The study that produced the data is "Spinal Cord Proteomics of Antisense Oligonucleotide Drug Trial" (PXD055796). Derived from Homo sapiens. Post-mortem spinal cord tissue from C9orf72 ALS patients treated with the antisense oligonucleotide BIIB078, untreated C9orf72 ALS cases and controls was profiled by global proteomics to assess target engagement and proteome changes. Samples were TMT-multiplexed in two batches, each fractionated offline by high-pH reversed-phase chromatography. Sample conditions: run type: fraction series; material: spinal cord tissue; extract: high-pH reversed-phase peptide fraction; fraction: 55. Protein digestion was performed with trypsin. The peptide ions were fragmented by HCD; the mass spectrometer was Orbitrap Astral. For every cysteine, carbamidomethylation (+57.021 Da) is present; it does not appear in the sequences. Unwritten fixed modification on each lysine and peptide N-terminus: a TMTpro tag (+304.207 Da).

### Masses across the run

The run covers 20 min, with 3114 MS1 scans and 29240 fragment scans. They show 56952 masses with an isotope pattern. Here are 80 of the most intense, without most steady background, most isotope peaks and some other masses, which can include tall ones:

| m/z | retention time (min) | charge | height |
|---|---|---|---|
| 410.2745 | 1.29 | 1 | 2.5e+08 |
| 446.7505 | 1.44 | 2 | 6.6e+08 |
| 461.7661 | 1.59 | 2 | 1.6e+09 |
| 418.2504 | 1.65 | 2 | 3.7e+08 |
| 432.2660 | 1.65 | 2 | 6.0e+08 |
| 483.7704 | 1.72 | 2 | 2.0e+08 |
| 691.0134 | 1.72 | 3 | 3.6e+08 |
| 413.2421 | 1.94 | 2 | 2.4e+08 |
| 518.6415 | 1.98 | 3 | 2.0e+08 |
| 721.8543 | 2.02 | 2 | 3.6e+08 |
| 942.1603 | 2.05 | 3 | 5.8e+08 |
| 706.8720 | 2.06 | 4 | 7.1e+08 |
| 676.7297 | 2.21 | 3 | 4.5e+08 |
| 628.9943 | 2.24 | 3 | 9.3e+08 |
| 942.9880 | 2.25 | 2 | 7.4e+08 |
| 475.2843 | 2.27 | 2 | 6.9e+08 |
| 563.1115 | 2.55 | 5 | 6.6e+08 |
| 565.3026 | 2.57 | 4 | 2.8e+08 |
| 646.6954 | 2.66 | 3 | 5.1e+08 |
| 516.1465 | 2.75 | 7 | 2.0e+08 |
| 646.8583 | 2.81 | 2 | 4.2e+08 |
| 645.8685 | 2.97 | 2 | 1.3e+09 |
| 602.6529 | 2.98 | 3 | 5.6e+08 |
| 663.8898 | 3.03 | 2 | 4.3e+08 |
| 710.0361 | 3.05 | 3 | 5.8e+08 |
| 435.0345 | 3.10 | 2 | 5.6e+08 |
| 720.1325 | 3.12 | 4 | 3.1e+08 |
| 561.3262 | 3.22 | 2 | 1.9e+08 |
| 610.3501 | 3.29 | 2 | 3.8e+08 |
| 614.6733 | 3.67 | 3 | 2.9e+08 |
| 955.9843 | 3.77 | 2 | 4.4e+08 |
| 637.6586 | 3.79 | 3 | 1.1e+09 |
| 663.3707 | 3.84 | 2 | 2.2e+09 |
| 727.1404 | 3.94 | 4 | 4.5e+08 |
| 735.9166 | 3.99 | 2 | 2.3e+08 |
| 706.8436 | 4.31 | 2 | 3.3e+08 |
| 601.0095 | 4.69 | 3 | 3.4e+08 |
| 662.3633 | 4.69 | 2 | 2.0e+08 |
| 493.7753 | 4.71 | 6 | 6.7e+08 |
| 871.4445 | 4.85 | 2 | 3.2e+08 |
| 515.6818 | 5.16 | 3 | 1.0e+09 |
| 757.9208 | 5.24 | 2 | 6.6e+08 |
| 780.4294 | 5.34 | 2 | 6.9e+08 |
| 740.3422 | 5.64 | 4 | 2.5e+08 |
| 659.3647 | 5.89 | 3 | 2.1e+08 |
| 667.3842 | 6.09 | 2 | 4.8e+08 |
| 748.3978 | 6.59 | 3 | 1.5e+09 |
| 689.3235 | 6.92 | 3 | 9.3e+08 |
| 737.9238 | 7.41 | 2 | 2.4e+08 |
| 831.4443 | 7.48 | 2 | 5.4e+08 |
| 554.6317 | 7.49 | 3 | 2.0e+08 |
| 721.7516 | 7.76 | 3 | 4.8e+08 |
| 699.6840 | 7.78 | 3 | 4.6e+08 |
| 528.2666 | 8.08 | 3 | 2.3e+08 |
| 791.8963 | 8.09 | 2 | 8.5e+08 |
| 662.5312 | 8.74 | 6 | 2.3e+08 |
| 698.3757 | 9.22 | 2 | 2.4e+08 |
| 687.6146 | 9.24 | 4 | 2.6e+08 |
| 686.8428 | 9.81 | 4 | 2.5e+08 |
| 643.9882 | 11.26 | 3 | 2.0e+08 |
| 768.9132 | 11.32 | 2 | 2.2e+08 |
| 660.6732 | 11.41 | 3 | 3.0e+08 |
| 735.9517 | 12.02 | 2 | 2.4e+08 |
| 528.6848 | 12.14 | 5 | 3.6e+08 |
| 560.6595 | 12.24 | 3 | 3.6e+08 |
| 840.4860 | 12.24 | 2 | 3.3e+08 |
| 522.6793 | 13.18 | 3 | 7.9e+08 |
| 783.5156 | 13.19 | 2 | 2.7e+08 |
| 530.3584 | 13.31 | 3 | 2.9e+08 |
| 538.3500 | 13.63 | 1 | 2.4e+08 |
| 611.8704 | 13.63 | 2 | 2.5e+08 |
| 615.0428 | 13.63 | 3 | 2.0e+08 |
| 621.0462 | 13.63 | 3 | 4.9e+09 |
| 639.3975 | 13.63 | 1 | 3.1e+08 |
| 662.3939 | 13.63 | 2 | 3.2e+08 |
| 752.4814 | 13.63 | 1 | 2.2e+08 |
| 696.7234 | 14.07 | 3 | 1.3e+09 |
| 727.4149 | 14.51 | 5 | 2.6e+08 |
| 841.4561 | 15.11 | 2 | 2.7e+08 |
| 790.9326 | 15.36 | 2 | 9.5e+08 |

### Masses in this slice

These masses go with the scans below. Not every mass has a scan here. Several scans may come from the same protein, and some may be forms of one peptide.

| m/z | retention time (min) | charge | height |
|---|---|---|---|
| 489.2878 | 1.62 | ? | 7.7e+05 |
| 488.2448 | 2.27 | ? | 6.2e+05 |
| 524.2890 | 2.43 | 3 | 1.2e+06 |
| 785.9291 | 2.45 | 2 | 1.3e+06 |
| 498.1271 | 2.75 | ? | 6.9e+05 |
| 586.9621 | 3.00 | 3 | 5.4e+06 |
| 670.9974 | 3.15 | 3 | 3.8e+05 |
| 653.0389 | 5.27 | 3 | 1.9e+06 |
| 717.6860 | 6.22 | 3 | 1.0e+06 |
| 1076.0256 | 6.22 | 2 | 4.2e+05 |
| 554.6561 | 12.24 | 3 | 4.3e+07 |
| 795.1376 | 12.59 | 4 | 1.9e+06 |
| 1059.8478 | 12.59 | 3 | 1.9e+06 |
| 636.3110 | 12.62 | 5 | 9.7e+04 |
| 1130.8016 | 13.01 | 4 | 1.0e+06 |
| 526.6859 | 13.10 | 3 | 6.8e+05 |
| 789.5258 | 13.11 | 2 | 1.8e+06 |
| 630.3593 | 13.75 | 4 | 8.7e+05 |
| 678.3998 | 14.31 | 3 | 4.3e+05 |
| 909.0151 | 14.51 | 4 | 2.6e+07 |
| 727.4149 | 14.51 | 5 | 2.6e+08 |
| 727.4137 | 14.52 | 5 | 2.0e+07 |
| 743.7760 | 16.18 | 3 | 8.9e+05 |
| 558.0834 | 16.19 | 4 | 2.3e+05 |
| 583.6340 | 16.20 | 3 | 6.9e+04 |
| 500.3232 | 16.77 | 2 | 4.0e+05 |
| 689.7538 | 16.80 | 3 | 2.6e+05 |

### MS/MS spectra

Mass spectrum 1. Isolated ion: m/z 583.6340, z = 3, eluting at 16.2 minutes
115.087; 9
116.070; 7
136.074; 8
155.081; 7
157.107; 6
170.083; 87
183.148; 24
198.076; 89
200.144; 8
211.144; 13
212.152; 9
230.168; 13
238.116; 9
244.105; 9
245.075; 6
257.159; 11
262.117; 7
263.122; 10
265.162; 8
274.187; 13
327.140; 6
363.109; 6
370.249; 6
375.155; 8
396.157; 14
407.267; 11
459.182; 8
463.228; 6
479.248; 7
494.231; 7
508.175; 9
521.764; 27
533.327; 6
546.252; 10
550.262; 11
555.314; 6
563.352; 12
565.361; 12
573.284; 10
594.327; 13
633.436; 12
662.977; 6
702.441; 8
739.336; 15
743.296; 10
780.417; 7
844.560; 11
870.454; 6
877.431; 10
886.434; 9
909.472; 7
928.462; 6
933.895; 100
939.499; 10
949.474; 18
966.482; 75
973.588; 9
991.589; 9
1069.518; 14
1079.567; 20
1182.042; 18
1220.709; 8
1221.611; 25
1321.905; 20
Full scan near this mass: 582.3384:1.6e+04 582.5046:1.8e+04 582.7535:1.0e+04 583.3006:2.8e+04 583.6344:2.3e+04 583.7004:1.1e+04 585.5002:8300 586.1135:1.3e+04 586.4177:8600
Peak labels: nothing assigned
Putative peptide: unidentified

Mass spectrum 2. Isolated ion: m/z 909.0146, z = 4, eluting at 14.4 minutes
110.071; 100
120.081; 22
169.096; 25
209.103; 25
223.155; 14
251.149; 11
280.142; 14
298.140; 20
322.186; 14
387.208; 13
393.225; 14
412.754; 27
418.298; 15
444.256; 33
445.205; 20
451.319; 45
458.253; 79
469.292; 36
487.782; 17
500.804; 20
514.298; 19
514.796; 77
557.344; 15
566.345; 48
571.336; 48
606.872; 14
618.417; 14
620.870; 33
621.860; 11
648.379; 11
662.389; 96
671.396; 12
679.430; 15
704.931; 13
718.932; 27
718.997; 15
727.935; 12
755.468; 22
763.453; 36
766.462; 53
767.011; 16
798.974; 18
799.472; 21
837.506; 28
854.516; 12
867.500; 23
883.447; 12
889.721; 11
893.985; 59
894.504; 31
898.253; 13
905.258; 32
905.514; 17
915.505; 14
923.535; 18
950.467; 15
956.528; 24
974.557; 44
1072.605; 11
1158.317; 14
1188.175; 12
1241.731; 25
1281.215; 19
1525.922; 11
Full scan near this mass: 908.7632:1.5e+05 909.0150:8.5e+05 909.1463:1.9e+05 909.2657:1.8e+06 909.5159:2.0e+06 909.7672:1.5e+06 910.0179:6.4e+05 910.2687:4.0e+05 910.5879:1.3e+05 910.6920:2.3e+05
Peak labels: 451.32 [y1 +K]; 566.35 [y2 +D]; 679.43 [y3 +L]; 766.46 [y4 +S]; 837.51 [y5 +A]; 974.56 [y6 +H]; 487.78 [y6^2]; 1241.73 [y9 +PAV]; 893.99 [y14^2]; 418.30 [b1 +L]; 618.42 [b3 +LS]; 755.47 [b4 +H]; 915.51 [b5 +C]; 458.25 [b5^2]; 514.80 [b6^2 +L]; 571.34 [b7^2 +L]; 620.87 [b8^2 +V]; 671.40 [b9^2 +T]; 727.94 [b10^2 +L]; 1525.92 [b11 +A]; 763.45 [b11^2]; 798.97 [b12^2 +A]; 867.50 [b13^2 +H]; 1072.61 [b17^2]; 956.53 [b24^3]; 1188.18 [y20-18^2]; 662.39 [b9-18^2]; 718.93 [b10-18^2]; 169.10 [int PA]; 209.10 [int AH]; 223.16 [int HL-28]; 251.15 [int HL]; 280.14 [int AAH]; 298.14 [int PAE]; 322.19 [int AHL]; 393.23 [int LAAH]; 445.21 [int PAEF]; 110.07 [immonium H]; 120.08 [immonium F]; 799.47 [b12^2 iso1]
Putative peptide: LLSHCLLVTLAAHLPAEFTPAVHASLDK [0.99]
From: Hemoglobin subunit alpha (HBA1, P69905) (or a close relative)

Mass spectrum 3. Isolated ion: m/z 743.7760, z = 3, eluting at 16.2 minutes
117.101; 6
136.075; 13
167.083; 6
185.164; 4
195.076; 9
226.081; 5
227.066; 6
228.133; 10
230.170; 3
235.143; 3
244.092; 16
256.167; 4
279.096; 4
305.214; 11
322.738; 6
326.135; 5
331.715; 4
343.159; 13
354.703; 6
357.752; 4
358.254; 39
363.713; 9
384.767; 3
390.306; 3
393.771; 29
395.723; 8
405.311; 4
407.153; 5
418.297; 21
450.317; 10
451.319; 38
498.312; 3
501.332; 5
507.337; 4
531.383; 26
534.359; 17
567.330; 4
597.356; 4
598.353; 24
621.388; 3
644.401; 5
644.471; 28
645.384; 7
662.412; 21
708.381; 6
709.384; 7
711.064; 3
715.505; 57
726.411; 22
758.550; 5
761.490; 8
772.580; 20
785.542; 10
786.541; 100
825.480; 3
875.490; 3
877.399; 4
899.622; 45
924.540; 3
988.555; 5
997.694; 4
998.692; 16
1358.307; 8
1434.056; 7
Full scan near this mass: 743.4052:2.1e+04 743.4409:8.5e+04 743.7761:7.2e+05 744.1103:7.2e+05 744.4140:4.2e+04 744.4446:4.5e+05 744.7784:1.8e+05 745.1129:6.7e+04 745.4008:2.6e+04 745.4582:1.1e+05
Peak labels: 451.32 [y1 +K]; 598.35 [y2 +M[+15.9949]]; 726.41 [y3 +Q]; 363.71 [y3^2]; 825.48 [y4 +V]; 988.56 [y5 +Y]; 418.30 [b1 +L]; 531.38 [b2 +L]; 644.47 [b3 +L]; 715.51 [b4 +A]; 786.54 [b5 +A]; 899.62 [b6 +L]; 998.69 [b7 +V]; 534.36 [y2-64]; 662.41 [y3-64]; 709.38 [y3-17]; 924.54 [y5-64]; 390.31 [a1]; 758.55 [a5]; 228.13 [int VQ]; 244.09 [int QD]; 256.17 [int LAA]; 279.10 [int DY]; 343.16 [int VQD]; 407.15 [int QDY]; 136.08 [immonium Y]; 305.21 [cleaved tag]
Putative peptide: LLLAALVQDYVQM[+15.9949]K [0.99]
From: Calcitonin (CALCA, P01258) (or a close relative)

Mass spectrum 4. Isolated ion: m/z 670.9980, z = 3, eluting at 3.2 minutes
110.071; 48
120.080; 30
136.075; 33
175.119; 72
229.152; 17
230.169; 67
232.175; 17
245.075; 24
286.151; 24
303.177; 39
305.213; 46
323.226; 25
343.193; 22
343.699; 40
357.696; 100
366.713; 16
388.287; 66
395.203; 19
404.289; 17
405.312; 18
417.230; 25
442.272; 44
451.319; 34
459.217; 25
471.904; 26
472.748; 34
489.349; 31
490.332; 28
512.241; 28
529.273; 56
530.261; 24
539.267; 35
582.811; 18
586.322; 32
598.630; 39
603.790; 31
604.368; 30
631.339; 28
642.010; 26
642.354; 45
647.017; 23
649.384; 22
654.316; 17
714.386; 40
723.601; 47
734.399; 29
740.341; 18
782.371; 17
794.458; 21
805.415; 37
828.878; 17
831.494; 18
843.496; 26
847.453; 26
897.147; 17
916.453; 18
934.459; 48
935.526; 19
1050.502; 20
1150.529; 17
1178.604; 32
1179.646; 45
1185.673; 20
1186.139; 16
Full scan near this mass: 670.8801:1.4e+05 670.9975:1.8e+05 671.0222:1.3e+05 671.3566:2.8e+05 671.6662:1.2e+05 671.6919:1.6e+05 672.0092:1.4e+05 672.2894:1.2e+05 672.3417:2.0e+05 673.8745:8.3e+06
Peak labels: 175.12 [y1 +R]; 303.18 [y2 +Q]; 529.27 [y4 +PE]; 642.35 [y5 +L]; 805.42 [y6 +Y]; 934.46 [y7 +E]; 1150.53 [y9 +TD]; 442.27 [b1 +H]; 586.32 [b3 +SG]; 714.39 [b4 +Q]; 357.70 [b4^2]; 539.27 [b7^2 +FTD]; 603.79 [b8^2 +E]; 286.15 [y2-17]; 512.24 [y4-17]; 916.45 [y7-18]; 459.22 [y7-17^2]; 472.75 [b6-18^2]; 530.26 [b7-18^2]; 245.08 [int DE]; 110.07 [immonium H]; 120.08 [immonium F]; 136.08 [immonium Y]; 305.21 [cleaved tag]
Putative peptide: HSGQFTDEYLPEQR [0.99]
From: Nidogen-2 (NID2, Q14112)

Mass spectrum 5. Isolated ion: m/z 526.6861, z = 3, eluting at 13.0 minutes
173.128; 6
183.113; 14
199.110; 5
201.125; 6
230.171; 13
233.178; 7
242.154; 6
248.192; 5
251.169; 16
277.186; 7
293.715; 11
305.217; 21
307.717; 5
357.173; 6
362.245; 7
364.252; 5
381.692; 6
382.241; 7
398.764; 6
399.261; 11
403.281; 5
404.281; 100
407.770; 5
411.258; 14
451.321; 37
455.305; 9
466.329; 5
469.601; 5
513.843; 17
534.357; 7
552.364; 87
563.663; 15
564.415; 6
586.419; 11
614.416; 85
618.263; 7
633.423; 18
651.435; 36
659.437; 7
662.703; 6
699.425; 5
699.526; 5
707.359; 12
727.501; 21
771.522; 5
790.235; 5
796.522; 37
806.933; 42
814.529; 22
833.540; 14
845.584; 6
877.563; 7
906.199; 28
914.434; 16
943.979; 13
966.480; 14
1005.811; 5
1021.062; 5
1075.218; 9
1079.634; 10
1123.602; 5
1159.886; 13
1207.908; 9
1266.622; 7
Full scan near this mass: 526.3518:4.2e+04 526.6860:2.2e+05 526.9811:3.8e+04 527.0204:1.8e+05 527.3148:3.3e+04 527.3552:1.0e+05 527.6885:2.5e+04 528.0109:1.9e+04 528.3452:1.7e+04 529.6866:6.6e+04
Peak labels: 451.32 [y1 +K]; 552.36 [y2 +T]; 651.44 [y3 +V]; 404.28 [b1 +V]; 614.42 [b3 +PL]; 727.50 [b4 +I]; 814.53 [b5 +S]; 534.36 [y2-18]; 633.42 [y3-18]; 833.54 [y5-18]; 796.52 [b5-18]; 586.42 [a3]; 411.26 [int PLIS]
Putative peptide: VPLISIVTK [0.99]
From: Cytochrome P450 2U1 (CYP2U1, Q7Z449)

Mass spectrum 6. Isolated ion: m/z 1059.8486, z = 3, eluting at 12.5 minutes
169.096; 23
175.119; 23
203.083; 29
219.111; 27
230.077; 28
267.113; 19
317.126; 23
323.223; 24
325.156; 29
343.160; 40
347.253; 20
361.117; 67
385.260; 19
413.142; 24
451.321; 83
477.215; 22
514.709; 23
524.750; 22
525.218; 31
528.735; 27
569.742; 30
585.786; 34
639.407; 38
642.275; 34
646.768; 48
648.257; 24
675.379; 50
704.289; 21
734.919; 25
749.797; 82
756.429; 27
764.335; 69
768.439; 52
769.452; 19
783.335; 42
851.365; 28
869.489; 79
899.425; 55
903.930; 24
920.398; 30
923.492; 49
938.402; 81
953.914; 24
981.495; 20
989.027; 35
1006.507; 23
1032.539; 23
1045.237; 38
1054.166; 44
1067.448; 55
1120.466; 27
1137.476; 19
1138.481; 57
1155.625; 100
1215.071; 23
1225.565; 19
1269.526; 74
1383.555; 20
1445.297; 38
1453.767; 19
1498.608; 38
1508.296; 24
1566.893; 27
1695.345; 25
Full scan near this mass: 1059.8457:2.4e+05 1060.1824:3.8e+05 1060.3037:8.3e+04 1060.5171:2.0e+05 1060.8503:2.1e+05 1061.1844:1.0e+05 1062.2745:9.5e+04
Peak labels: 451.32 [y1 +K]; 639.41 [y3 +TS]; 768.44 [y4 +E]; 869.49 [y5 +T]; 1155.63 [y8 +ATN]; 1453.77 [y11 +AQV]; 1566.89 [y12 +L]; 764.34 [b4]; 851.37 [b5 +S]; 938.40 [b6 +S]; 1067.45 [b7 +E]; 1138.48 [b8 +A]; 1269.53 [b9 +M]; 1383.56 [b10 +N]; 1498.61 [b11 +D]; 920.40 [b6-18]; 1120.47 [b8-18]; 1054.17 [parent-17^3]; 317.13 [int AMN]; 343.16 [int NDI]; 361.12 [int MND]
Putative peptide: NDDDSSEAMNDILAQVATNTETSK [0.99]
From: AP-1 complex subunit gamma-1 (AP1G1, O43747)

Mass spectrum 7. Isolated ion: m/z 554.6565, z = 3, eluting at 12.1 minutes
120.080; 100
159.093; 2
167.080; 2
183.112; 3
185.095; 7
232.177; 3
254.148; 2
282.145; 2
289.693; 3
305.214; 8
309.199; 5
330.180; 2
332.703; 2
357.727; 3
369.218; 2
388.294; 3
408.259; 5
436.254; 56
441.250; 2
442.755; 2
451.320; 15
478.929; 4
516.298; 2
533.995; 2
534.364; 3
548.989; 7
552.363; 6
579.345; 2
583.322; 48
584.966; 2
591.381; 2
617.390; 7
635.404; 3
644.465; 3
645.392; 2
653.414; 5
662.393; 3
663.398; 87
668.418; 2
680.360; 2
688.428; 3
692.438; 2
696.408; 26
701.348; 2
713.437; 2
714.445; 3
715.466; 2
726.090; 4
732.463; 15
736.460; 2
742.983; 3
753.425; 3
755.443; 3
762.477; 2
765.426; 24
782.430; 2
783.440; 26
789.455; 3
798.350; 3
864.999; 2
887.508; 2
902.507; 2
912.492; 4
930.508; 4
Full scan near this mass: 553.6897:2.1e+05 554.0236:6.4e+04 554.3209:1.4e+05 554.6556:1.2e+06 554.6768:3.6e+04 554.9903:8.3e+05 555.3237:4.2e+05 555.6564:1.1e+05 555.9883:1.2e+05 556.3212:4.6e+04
Peak labels: 451.32 [y1 +K]; 552.36 [y2 +T]; 635.40 [y3 +T[-18.0106]]; 732.46 [y4 +P]; 436.25 [b1 +M]; 583.32 [b2 +F]; 696.41 [b3 +L]; 783.44 [b4 +S]; 930.51 [b5 +F]; 617.39 [y3-18]; 309.20 [y3-18^2]; 714.45 [y4-18]; 357.73 [y4-18^2]; 765.43 [b4-18]; 912.49 [b5-18]; 408.26 [a1]; 668.42 [a3]; 755.44 [a4]; 902.51 [a5]; 282.15 [int PT[-18.0106]T]; 120.08 [immonium F]; 305.21 [cleaved tag]
Putative peptide: MFLSFPT[-18.0106]TK [0.75]; or MFLSFPTT[-18.0106]K [0.05]
The fragments leave the site open.
From: Hemoglobin subunit alpha (HBA1, P69905) (or a close relative)

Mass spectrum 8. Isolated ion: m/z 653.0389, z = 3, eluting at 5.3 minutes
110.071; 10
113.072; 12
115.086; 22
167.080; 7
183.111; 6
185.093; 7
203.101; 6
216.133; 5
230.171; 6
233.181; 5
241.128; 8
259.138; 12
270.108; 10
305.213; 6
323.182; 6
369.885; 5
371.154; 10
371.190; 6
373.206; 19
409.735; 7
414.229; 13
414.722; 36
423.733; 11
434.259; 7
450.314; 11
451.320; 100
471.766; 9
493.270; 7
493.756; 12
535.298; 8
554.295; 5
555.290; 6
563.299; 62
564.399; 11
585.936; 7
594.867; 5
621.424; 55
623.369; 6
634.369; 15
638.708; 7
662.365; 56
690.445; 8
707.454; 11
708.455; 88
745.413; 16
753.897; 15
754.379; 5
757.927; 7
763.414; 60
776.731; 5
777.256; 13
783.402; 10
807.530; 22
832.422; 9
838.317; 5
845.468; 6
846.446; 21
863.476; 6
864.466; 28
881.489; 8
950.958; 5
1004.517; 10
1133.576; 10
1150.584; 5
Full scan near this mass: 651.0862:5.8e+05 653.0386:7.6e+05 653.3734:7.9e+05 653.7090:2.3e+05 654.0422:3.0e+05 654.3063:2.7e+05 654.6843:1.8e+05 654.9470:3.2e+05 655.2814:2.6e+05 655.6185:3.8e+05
Peak labels: 451.32 [y1 +K]; 564.40 [y2 +I]; 621.42 [y3 +G]; 708.46 [y4 +S]; 807.53 [y5 +V]; 434.26 [b1 +E]; 563.30 [b2 +E]; 662.37 [b3 +V]; 763.41 [b4 +T]; 864.47 [b5 +T]; 1150.58 [b7 +R[+0.9840]E]; 753.90 [b11^2]; 690.45 [y4-18]; 745.41 [b4-18]; 846.45 [b5-18]; 1004.52 [b6-17]; 1133.58 [b7-17]; 535.30 [a2]; 634.37 [a3]; 185.09 [int TT-18]; 203.10 [int TT]; 241.13 [int TR[+0.9840]-18]; 259.14 [int TR[+0.9840]]; 305.21 [cleaved tag]
Putative peptide: EEVTTR[+0.9840]EVSGIK [0.90]
From: Lamin-B2 (LMNB2, Q03252)

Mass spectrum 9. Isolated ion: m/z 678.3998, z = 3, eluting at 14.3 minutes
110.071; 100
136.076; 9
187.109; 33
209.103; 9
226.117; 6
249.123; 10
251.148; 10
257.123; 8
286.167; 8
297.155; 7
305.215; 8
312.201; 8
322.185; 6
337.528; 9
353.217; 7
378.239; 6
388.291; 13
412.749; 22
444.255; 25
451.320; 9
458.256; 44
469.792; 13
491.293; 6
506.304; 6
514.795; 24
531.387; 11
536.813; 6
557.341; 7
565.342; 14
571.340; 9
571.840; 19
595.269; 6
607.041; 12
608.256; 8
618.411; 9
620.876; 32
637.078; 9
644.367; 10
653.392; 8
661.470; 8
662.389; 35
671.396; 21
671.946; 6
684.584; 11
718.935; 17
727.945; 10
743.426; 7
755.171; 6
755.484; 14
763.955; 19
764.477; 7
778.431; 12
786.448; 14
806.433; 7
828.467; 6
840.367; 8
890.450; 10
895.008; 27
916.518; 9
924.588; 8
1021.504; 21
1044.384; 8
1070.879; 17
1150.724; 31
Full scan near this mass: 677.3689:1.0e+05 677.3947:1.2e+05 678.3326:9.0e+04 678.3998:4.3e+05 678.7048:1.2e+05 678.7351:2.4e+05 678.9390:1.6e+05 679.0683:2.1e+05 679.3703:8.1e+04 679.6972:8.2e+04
Compared with scan 2, this peptide measures about 1599.85 Da lighter. The peaks in common include that scan's b3, b4, b5^2, b6^2, b7^2, b8^2, b9^2 and b10^2.
Peak labels: 187.11 [y2 +PA]; 531.39 [b2 +LL]; 618.41 [b3 +S]; 755.48 [b4 +H]; 378.24 [b4^2]; 458.26 [b5^2 +C]; 514.80 [b6^2 +L]; 571.34 [b7^2 +L]; 620.88 [b8^2 +V]; 671.40 [b9^2 +T]; 727.95 [b10^2 +L]; 662.39 [b9-18^2]; 718.94 [b10-18^2]; 209.10 [int AH]; 251.15 [int HL]; 110.07 [immonium H]; 305.22 [cleaved tag]
Putative peptide: LLSHCLLVTLAAHLPA [0.99]
From: Hemoglobin subunit alpha (HBA1, P69905) (or a close relative)

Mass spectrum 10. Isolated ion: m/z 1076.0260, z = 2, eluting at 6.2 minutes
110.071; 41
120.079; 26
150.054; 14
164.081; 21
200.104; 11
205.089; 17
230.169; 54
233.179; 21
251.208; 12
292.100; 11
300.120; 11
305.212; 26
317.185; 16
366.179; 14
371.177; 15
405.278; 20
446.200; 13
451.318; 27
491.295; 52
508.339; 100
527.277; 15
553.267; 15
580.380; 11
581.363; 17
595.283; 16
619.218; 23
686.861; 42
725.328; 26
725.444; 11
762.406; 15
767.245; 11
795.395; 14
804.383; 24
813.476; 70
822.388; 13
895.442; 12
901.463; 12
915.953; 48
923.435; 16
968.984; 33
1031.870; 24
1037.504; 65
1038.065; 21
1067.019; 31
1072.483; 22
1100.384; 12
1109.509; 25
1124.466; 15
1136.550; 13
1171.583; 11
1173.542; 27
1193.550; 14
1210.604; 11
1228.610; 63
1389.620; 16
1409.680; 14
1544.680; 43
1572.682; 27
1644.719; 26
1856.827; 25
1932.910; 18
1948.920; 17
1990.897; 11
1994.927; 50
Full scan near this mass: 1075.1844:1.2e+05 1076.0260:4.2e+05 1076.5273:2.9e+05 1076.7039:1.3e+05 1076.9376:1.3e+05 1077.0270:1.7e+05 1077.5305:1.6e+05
Peak labels: 451.32 [y1 +K]; 508.34 [y2 +G]; 813.48 [y5 +SFA]; 1171.58 [y8 +END]; 1228.61 [y9 +G]; 491.30 [b1 +W]; 822.39 [b4 +DSE]; 923.44 [b5 +T]; 1109.51 [b7 +GE]; 1572.68 [b11]; 1210.60 [y9-18]; 804.38 [b4-18]; 895.44 [a5]; 1544.68 [a11]; 1067.02 [parent-18^2]; 120.08 [immonium F]; 305.21 [cleaved tag]
Putative peptide: WDSETGENDSFAGK [0.99]
From: WD repeat-containing protein 1 (WDR1, O75083)

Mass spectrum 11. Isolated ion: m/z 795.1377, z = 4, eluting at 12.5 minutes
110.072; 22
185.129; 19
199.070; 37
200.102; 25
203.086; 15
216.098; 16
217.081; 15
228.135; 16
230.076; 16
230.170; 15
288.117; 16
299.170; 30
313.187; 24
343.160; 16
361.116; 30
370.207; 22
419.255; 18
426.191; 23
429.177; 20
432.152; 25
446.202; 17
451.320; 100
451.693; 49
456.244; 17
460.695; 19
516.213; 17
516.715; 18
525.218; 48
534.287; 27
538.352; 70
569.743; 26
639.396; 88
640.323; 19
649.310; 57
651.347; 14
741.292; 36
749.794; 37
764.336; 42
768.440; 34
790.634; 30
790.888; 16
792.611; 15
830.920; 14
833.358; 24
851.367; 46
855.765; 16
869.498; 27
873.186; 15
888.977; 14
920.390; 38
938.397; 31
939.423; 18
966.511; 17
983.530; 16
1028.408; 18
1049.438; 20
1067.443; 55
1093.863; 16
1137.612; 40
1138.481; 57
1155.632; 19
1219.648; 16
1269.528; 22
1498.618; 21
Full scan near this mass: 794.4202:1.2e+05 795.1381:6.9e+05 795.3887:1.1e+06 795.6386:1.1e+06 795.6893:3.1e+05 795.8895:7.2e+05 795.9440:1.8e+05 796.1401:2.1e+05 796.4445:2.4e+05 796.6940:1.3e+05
Same neutral mass as scan 6, in a different charge state and at about the same time. Shared peaks include that scan's b7, b8, b9, y1, y3, y4, y5 and y8.
Peak labels: 451.32 [y1 +K]; 538.35 [y2 +S]; 639.40 [y3 +T]; 768.44 [y4 +E]; 869.50 [y5 +T]; 983.53 [y6 +N]; 1155.63 [y8 +AT]; 419.26 [b1 +N]; 534.29 [b2 +D]; 649.31 [b3 +D]; 764.34 [b4 +D]; 851.37 [b5 +S]; 938.40 [b6 +S]; 1067.44 [b7 +E]; 1138.48 [b8 +A]; 1269.53 [b9 +M]; 966.51 [y6-17]; 1137.61 [y8-18]; 888.98 [y14-18^2]; 833.36 [b5-18]; 920.39 [b6-18]; 1049.44 [b7-18]; 790.63 [parent-18^4]; 790.89 [parent-17^4]; 185.13 [int LA]; 199.07 [int SE-18]; 200.10 [int AQ]; 203.09 [int AM]; 216.10 [int TN]; 217.08 [int SE]; 228.14 [int QV]; 230.08 [int ND]; 288.12 [int SEA]; 299.17 [int AQV]; 313.19 [int LAQ]; 343.16 [int NDI]; 361.12 [int MND]; 370.21 [int AQVA]; 432.15 [int AMND]; 456.24 [int NDIL]
Putative peptide: NDDDSSEAMNDILAQVATNTETSK [0.99]
From: AP-1 complex subunit gamma-1 (AP1G1, O43747)

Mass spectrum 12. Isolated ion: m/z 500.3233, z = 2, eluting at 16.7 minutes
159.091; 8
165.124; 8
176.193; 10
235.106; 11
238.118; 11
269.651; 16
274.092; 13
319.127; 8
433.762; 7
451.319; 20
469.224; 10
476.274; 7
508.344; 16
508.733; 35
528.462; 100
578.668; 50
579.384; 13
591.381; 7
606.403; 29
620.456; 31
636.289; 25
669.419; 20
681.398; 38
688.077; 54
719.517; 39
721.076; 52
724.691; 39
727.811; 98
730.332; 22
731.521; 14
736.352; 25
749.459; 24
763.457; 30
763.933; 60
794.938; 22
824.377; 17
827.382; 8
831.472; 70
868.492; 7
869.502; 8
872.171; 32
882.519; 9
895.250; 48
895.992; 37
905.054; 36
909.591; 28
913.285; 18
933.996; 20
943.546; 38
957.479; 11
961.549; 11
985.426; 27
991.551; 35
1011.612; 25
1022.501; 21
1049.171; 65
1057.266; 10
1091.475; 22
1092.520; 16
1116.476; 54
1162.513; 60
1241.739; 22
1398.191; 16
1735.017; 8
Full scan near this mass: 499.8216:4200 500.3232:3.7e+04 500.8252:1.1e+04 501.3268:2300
Peak labels: nothing assigned
Putative peptide: none found

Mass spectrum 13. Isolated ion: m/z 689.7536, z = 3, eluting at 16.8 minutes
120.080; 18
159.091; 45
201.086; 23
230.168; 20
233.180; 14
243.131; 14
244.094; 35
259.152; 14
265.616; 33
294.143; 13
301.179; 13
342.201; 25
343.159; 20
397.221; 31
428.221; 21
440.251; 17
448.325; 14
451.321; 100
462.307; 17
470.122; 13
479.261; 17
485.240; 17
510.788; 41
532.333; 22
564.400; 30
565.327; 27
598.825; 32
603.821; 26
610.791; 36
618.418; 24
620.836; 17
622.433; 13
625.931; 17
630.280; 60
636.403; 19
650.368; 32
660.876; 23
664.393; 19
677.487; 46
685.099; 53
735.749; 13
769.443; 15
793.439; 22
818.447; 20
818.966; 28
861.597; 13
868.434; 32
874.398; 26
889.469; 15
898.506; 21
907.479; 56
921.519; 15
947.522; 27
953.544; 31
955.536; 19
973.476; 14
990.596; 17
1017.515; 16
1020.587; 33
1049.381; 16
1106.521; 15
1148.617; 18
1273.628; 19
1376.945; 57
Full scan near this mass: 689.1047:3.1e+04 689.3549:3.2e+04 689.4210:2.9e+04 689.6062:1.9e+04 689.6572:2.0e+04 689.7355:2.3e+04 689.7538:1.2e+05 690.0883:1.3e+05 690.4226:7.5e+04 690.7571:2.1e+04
Peak labels: nothing assigned
Putative peptide: unknown

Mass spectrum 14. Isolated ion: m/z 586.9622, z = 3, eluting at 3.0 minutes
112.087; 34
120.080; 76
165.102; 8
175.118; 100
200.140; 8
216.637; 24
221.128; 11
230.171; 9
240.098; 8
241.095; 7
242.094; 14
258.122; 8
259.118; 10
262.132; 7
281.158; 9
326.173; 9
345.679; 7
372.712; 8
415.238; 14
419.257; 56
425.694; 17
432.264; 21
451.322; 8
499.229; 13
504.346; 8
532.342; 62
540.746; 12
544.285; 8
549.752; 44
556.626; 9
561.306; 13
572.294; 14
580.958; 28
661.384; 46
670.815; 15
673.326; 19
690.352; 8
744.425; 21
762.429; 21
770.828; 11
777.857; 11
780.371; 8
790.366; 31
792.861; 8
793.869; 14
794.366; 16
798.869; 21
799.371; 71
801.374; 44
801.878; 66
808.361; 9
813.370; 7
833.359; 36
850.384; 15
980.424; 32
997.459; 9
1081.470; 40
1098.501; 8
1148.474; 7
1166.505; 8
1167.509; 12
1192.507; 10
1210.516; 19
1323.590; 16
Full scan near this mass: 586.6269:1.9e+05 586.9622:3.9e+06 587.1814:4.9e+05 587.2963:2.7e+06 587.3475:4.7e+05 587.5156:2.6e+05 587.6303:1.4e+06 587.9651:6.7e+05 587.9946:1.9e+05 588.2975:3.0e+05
Peak labels: 175.12 [y1 +R]; 432.26 [y3 +TR]; 216.64 [y3^2]; 561.31 [y4 +E]; 281.16 [y4^2]; 690.35 [y5 +E]; 345.68 [y5^2]; 850.38 [y6 +C]; 425.69 [y6^2]; 997.46 [y7 +F]; 499.23 [y7^2]; 1098.50 [y8 +T]; 549.75 [y8^2]; 670.82 [y10^2 +LE]; 419.26 [b1 +N]; 532.34 [b2 +L]; 661.38 [b3 +E]; 762.43 [b4 +T]; 415.24 [y3-17]; 544.29 [y4-17]; 673.33 [y5-17]; 833.36 [y6-17]; 980.42 [y7-17]; 1081.47 [y8-17]; 540.75 [y8-18^2]; 1210.52 [y9-17]; 1323.59 [y10-17]; 744.43 [b4-18]; 504.35 [a2]; 580.96 [parent-18^3]; 112.09 [immonium R-17]; 120.08 [immonium F]
Putative peptide: NLETFCEETRR [0.99]
From: Leucine--tRNA ligase, cytoplasmic (LARS1, Q9P2J5)

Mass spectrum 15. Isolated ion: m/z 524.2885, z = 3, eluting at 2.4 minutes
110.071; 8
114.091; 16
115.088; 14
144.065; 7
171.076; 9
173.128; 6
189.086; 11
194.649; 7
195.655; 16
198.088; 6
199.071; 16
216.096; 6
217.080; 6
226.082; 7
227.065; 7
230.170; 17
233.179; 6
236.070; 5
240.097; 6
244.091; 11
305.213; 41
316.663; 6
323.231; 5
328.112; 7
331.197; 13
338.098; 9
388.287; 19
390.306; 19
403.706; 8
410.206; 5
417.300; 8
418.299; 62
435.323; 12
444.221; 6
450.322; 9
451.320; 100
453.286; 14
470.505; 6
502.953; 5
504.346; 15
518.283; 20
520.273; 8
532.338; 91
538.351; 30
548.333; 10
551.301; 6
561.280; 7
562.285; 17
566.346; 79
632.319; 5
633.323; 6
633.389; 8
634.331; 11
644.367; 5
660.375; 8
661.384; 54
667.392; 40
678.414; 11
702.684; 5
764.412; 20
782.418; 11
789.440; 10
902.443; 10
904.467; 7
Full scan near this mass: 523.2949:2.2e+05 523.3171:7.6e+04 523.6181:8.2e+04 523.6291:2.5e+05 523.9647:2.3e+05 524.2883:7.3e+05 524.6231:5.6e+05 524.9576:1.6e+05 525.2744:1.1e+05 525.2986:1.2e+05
Peak labels: 451.32 [y1 +K]; 566.35 [y2 +D]; 667.39 [y3 +T]; 782.42 [y4 +D]; 418.30 [b1 +L]; 532.34 [b2 +N]; 661.38 [b3 +E]; 789.44 [b4 +Q]; 904.47 [b5 +D]; 548.33 [y2-18]; 764.41 [y4-18]; 390.31 [a1]; 504.35 [a2]; 633.39 [a3]; 518.28 [parent-18^3]; 189.09 [int DT-28]; 199.07 [int DT-18]; 216.10 [int NE-28]; 217.08 [int DT]; 226.08 [int NE-18]; 244.09 [int NE]; 305.21 [cleaved tag]
Putative peptide: LNEQDTDK [0.99]
From: Pleckstrin homology domain-containing family A member 6 (PLEKHA6, Q9Y2H5)

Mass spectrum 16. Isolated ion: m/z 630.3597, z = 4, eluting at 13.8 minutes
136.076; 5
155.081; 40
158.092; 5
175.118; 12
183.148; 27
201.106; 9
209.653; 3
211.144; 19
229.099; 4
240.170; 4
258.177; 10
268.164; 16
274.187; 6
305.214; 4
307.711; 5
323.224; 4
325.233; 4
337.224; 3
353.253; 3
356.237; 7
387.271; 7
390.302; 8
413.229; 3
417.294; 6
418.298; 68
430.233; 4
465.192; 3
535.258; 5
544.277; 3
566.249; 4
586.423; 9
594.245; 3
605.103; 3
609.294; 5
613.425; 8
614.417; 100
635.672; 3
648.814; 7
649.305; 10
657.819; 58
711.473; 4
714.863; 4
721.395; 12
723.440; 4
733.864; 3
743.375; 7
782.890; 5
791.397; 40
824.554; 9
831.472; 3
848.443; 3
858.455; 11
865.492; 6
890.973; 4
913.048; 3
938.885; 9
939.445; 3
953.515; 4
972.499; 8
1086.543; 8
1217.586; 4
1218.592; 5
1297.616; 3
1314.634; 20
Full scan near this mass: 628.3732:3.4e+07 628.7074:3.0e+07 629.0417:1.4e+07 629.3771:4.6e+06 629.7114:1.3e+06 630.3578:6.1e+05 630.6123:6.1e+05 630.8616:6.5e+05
Peak labels: 175.12 [y1 +R]; 274.19 [y2 +V]; 387.27 [y3 +I]; 721.40 [y6 +GNY]; 858.46 [y7 +H]; 972.50 [y8 +N]; 1086.54 [y9 +N]; 1217.59 [y10 +M]; 609.29 [y10^2]; 1314.63 [y11 +P]; 657.82 [y11^2]; 791.40 [y14^2 +PGL]; 635.67 [y17^3 +PIL]; 418.30 [b1 +I]; 614.42 [b3 +PV]; 711.47 [b4 +P]; 824.55 [b5 +I]; 158.09 [y1-17]; 535.26 [y9-17^2]; 1297.62 [y11-17]; 649.31 [y11-17^2]; 782.89 [y14-17^2]; 390.30 [a1]; 586.42 [a3]; 155.08 [int PG]; 183.15 [int PI-28]; 201.11 [int PM-28]; 211.14 [int PI]; 229.10 [int PM]; 268.16 [int LPG]; 594.25 [int PMNNH]; 136.08 [immonium Y]; 305.21 [cleaved tag]; 1218.59 [y10 iso1]
Putative peptide: IPVPILPGLPMNNHGNYIVR [0.99]
From: Electron transfer flavoprotein-ubiquinone oxidoreductase, mitochondrial (ETFDH, Q16134)

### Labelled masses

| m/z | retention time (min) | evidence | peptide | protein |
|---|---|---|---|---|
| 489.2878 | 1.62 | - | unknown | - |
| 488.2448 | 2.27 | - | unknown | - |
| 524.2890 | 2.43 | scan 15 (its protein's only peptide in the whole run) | LNEQDTDK | PLEKHA6 (rests on one peptide) |
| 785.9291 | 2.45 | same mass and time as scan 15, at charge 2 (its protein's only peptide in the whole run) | LNEQDTDK | PLEKHA6 (rests on one peptide) |
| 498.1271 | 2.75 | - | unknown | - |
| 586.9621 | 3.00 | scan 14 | NLETFCEETRR | LARS1 |
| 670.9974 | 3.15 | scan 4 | HSGQFTDEYLPEQR | NID2 |
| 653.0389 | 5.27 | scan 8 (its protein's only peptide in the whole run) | EEVTTR[+0.9840]EVSGIK | LMNB2 (rests on one peptide) |
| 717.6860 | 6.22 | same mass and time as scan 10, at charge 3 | WDSETGENDSFAGK | WDR1 |
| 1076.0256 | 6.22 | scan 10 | WDSETGENDSFAGK | WDR1 |
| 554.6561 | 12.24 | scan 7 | MFLSFPT[-18.0106]TK (site uncertain) | HBA1 (or a close relative) |
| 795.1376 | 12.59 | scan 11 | NDDDSSEAMNDILAQVATNTETSK | AP1G1 |
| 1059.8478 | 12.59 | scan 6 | NDDDSSEAMNDILAQVATNTETSK | AP1G1 |
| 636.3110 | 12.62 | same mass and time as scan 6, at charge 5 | NDDDSSEAMNDILAQVATNTETSK | AP1G1 |
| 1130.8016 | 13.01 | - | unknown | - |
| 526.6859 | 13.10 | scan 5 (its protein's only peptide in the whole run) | VPLISIVTK | CYP2U1 (rests on one peptide) |
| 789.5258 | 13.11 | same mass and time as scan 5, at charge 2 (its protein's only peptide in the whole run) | VPLISIVTK | CYP2U1 (rests on one peptide) |
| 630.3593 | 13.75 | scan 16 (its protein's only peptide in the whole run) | IPVPILPGLPMNNHGNYIVR | ETFDH (rests on one peptide) |
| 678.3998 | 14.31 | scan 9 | LLSHCLLVTLAAHLPA | HBA1 (or a close relative) |
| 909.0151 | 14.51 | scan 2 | LLSHCLLVTLAAHLPAEFTPAVHASLDK | HBA1 (or a close relative) |
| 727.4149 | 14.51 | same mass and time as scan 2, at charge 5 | LLSHCLLVTLAAHLPAEFTPAVHASLDK | HBA1 (or a close relative) |
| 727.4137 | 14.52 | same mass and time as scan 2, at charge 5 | LLSHCLLVTLAAHLPAEFTPAVHASLDK | HBA1 (or a close relative) |
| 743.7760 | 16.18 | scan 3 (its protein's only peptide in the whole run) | LLLAALVQDYVQM[+15.9949]K | CALCA (or a close relative) (rests on one peptide) |
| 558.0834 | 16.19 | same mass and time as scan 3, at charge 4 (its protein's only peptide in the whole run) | LLLAALVQDYVQM[+15.9949]K | CALCA (or a close relative) (rests on one peptide) |
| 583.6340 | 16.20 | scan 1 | unknown | - |
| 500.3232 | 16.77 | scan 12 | unknown | - |
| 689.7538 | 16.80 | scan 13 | unknown | - |

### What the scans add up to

- Scans 2, 7 and 9: 3 peptides of Hemoglobin subunit alpha (HBA1, P69905). These scans cover residues 33-41 and 101-128 of its 142 residues.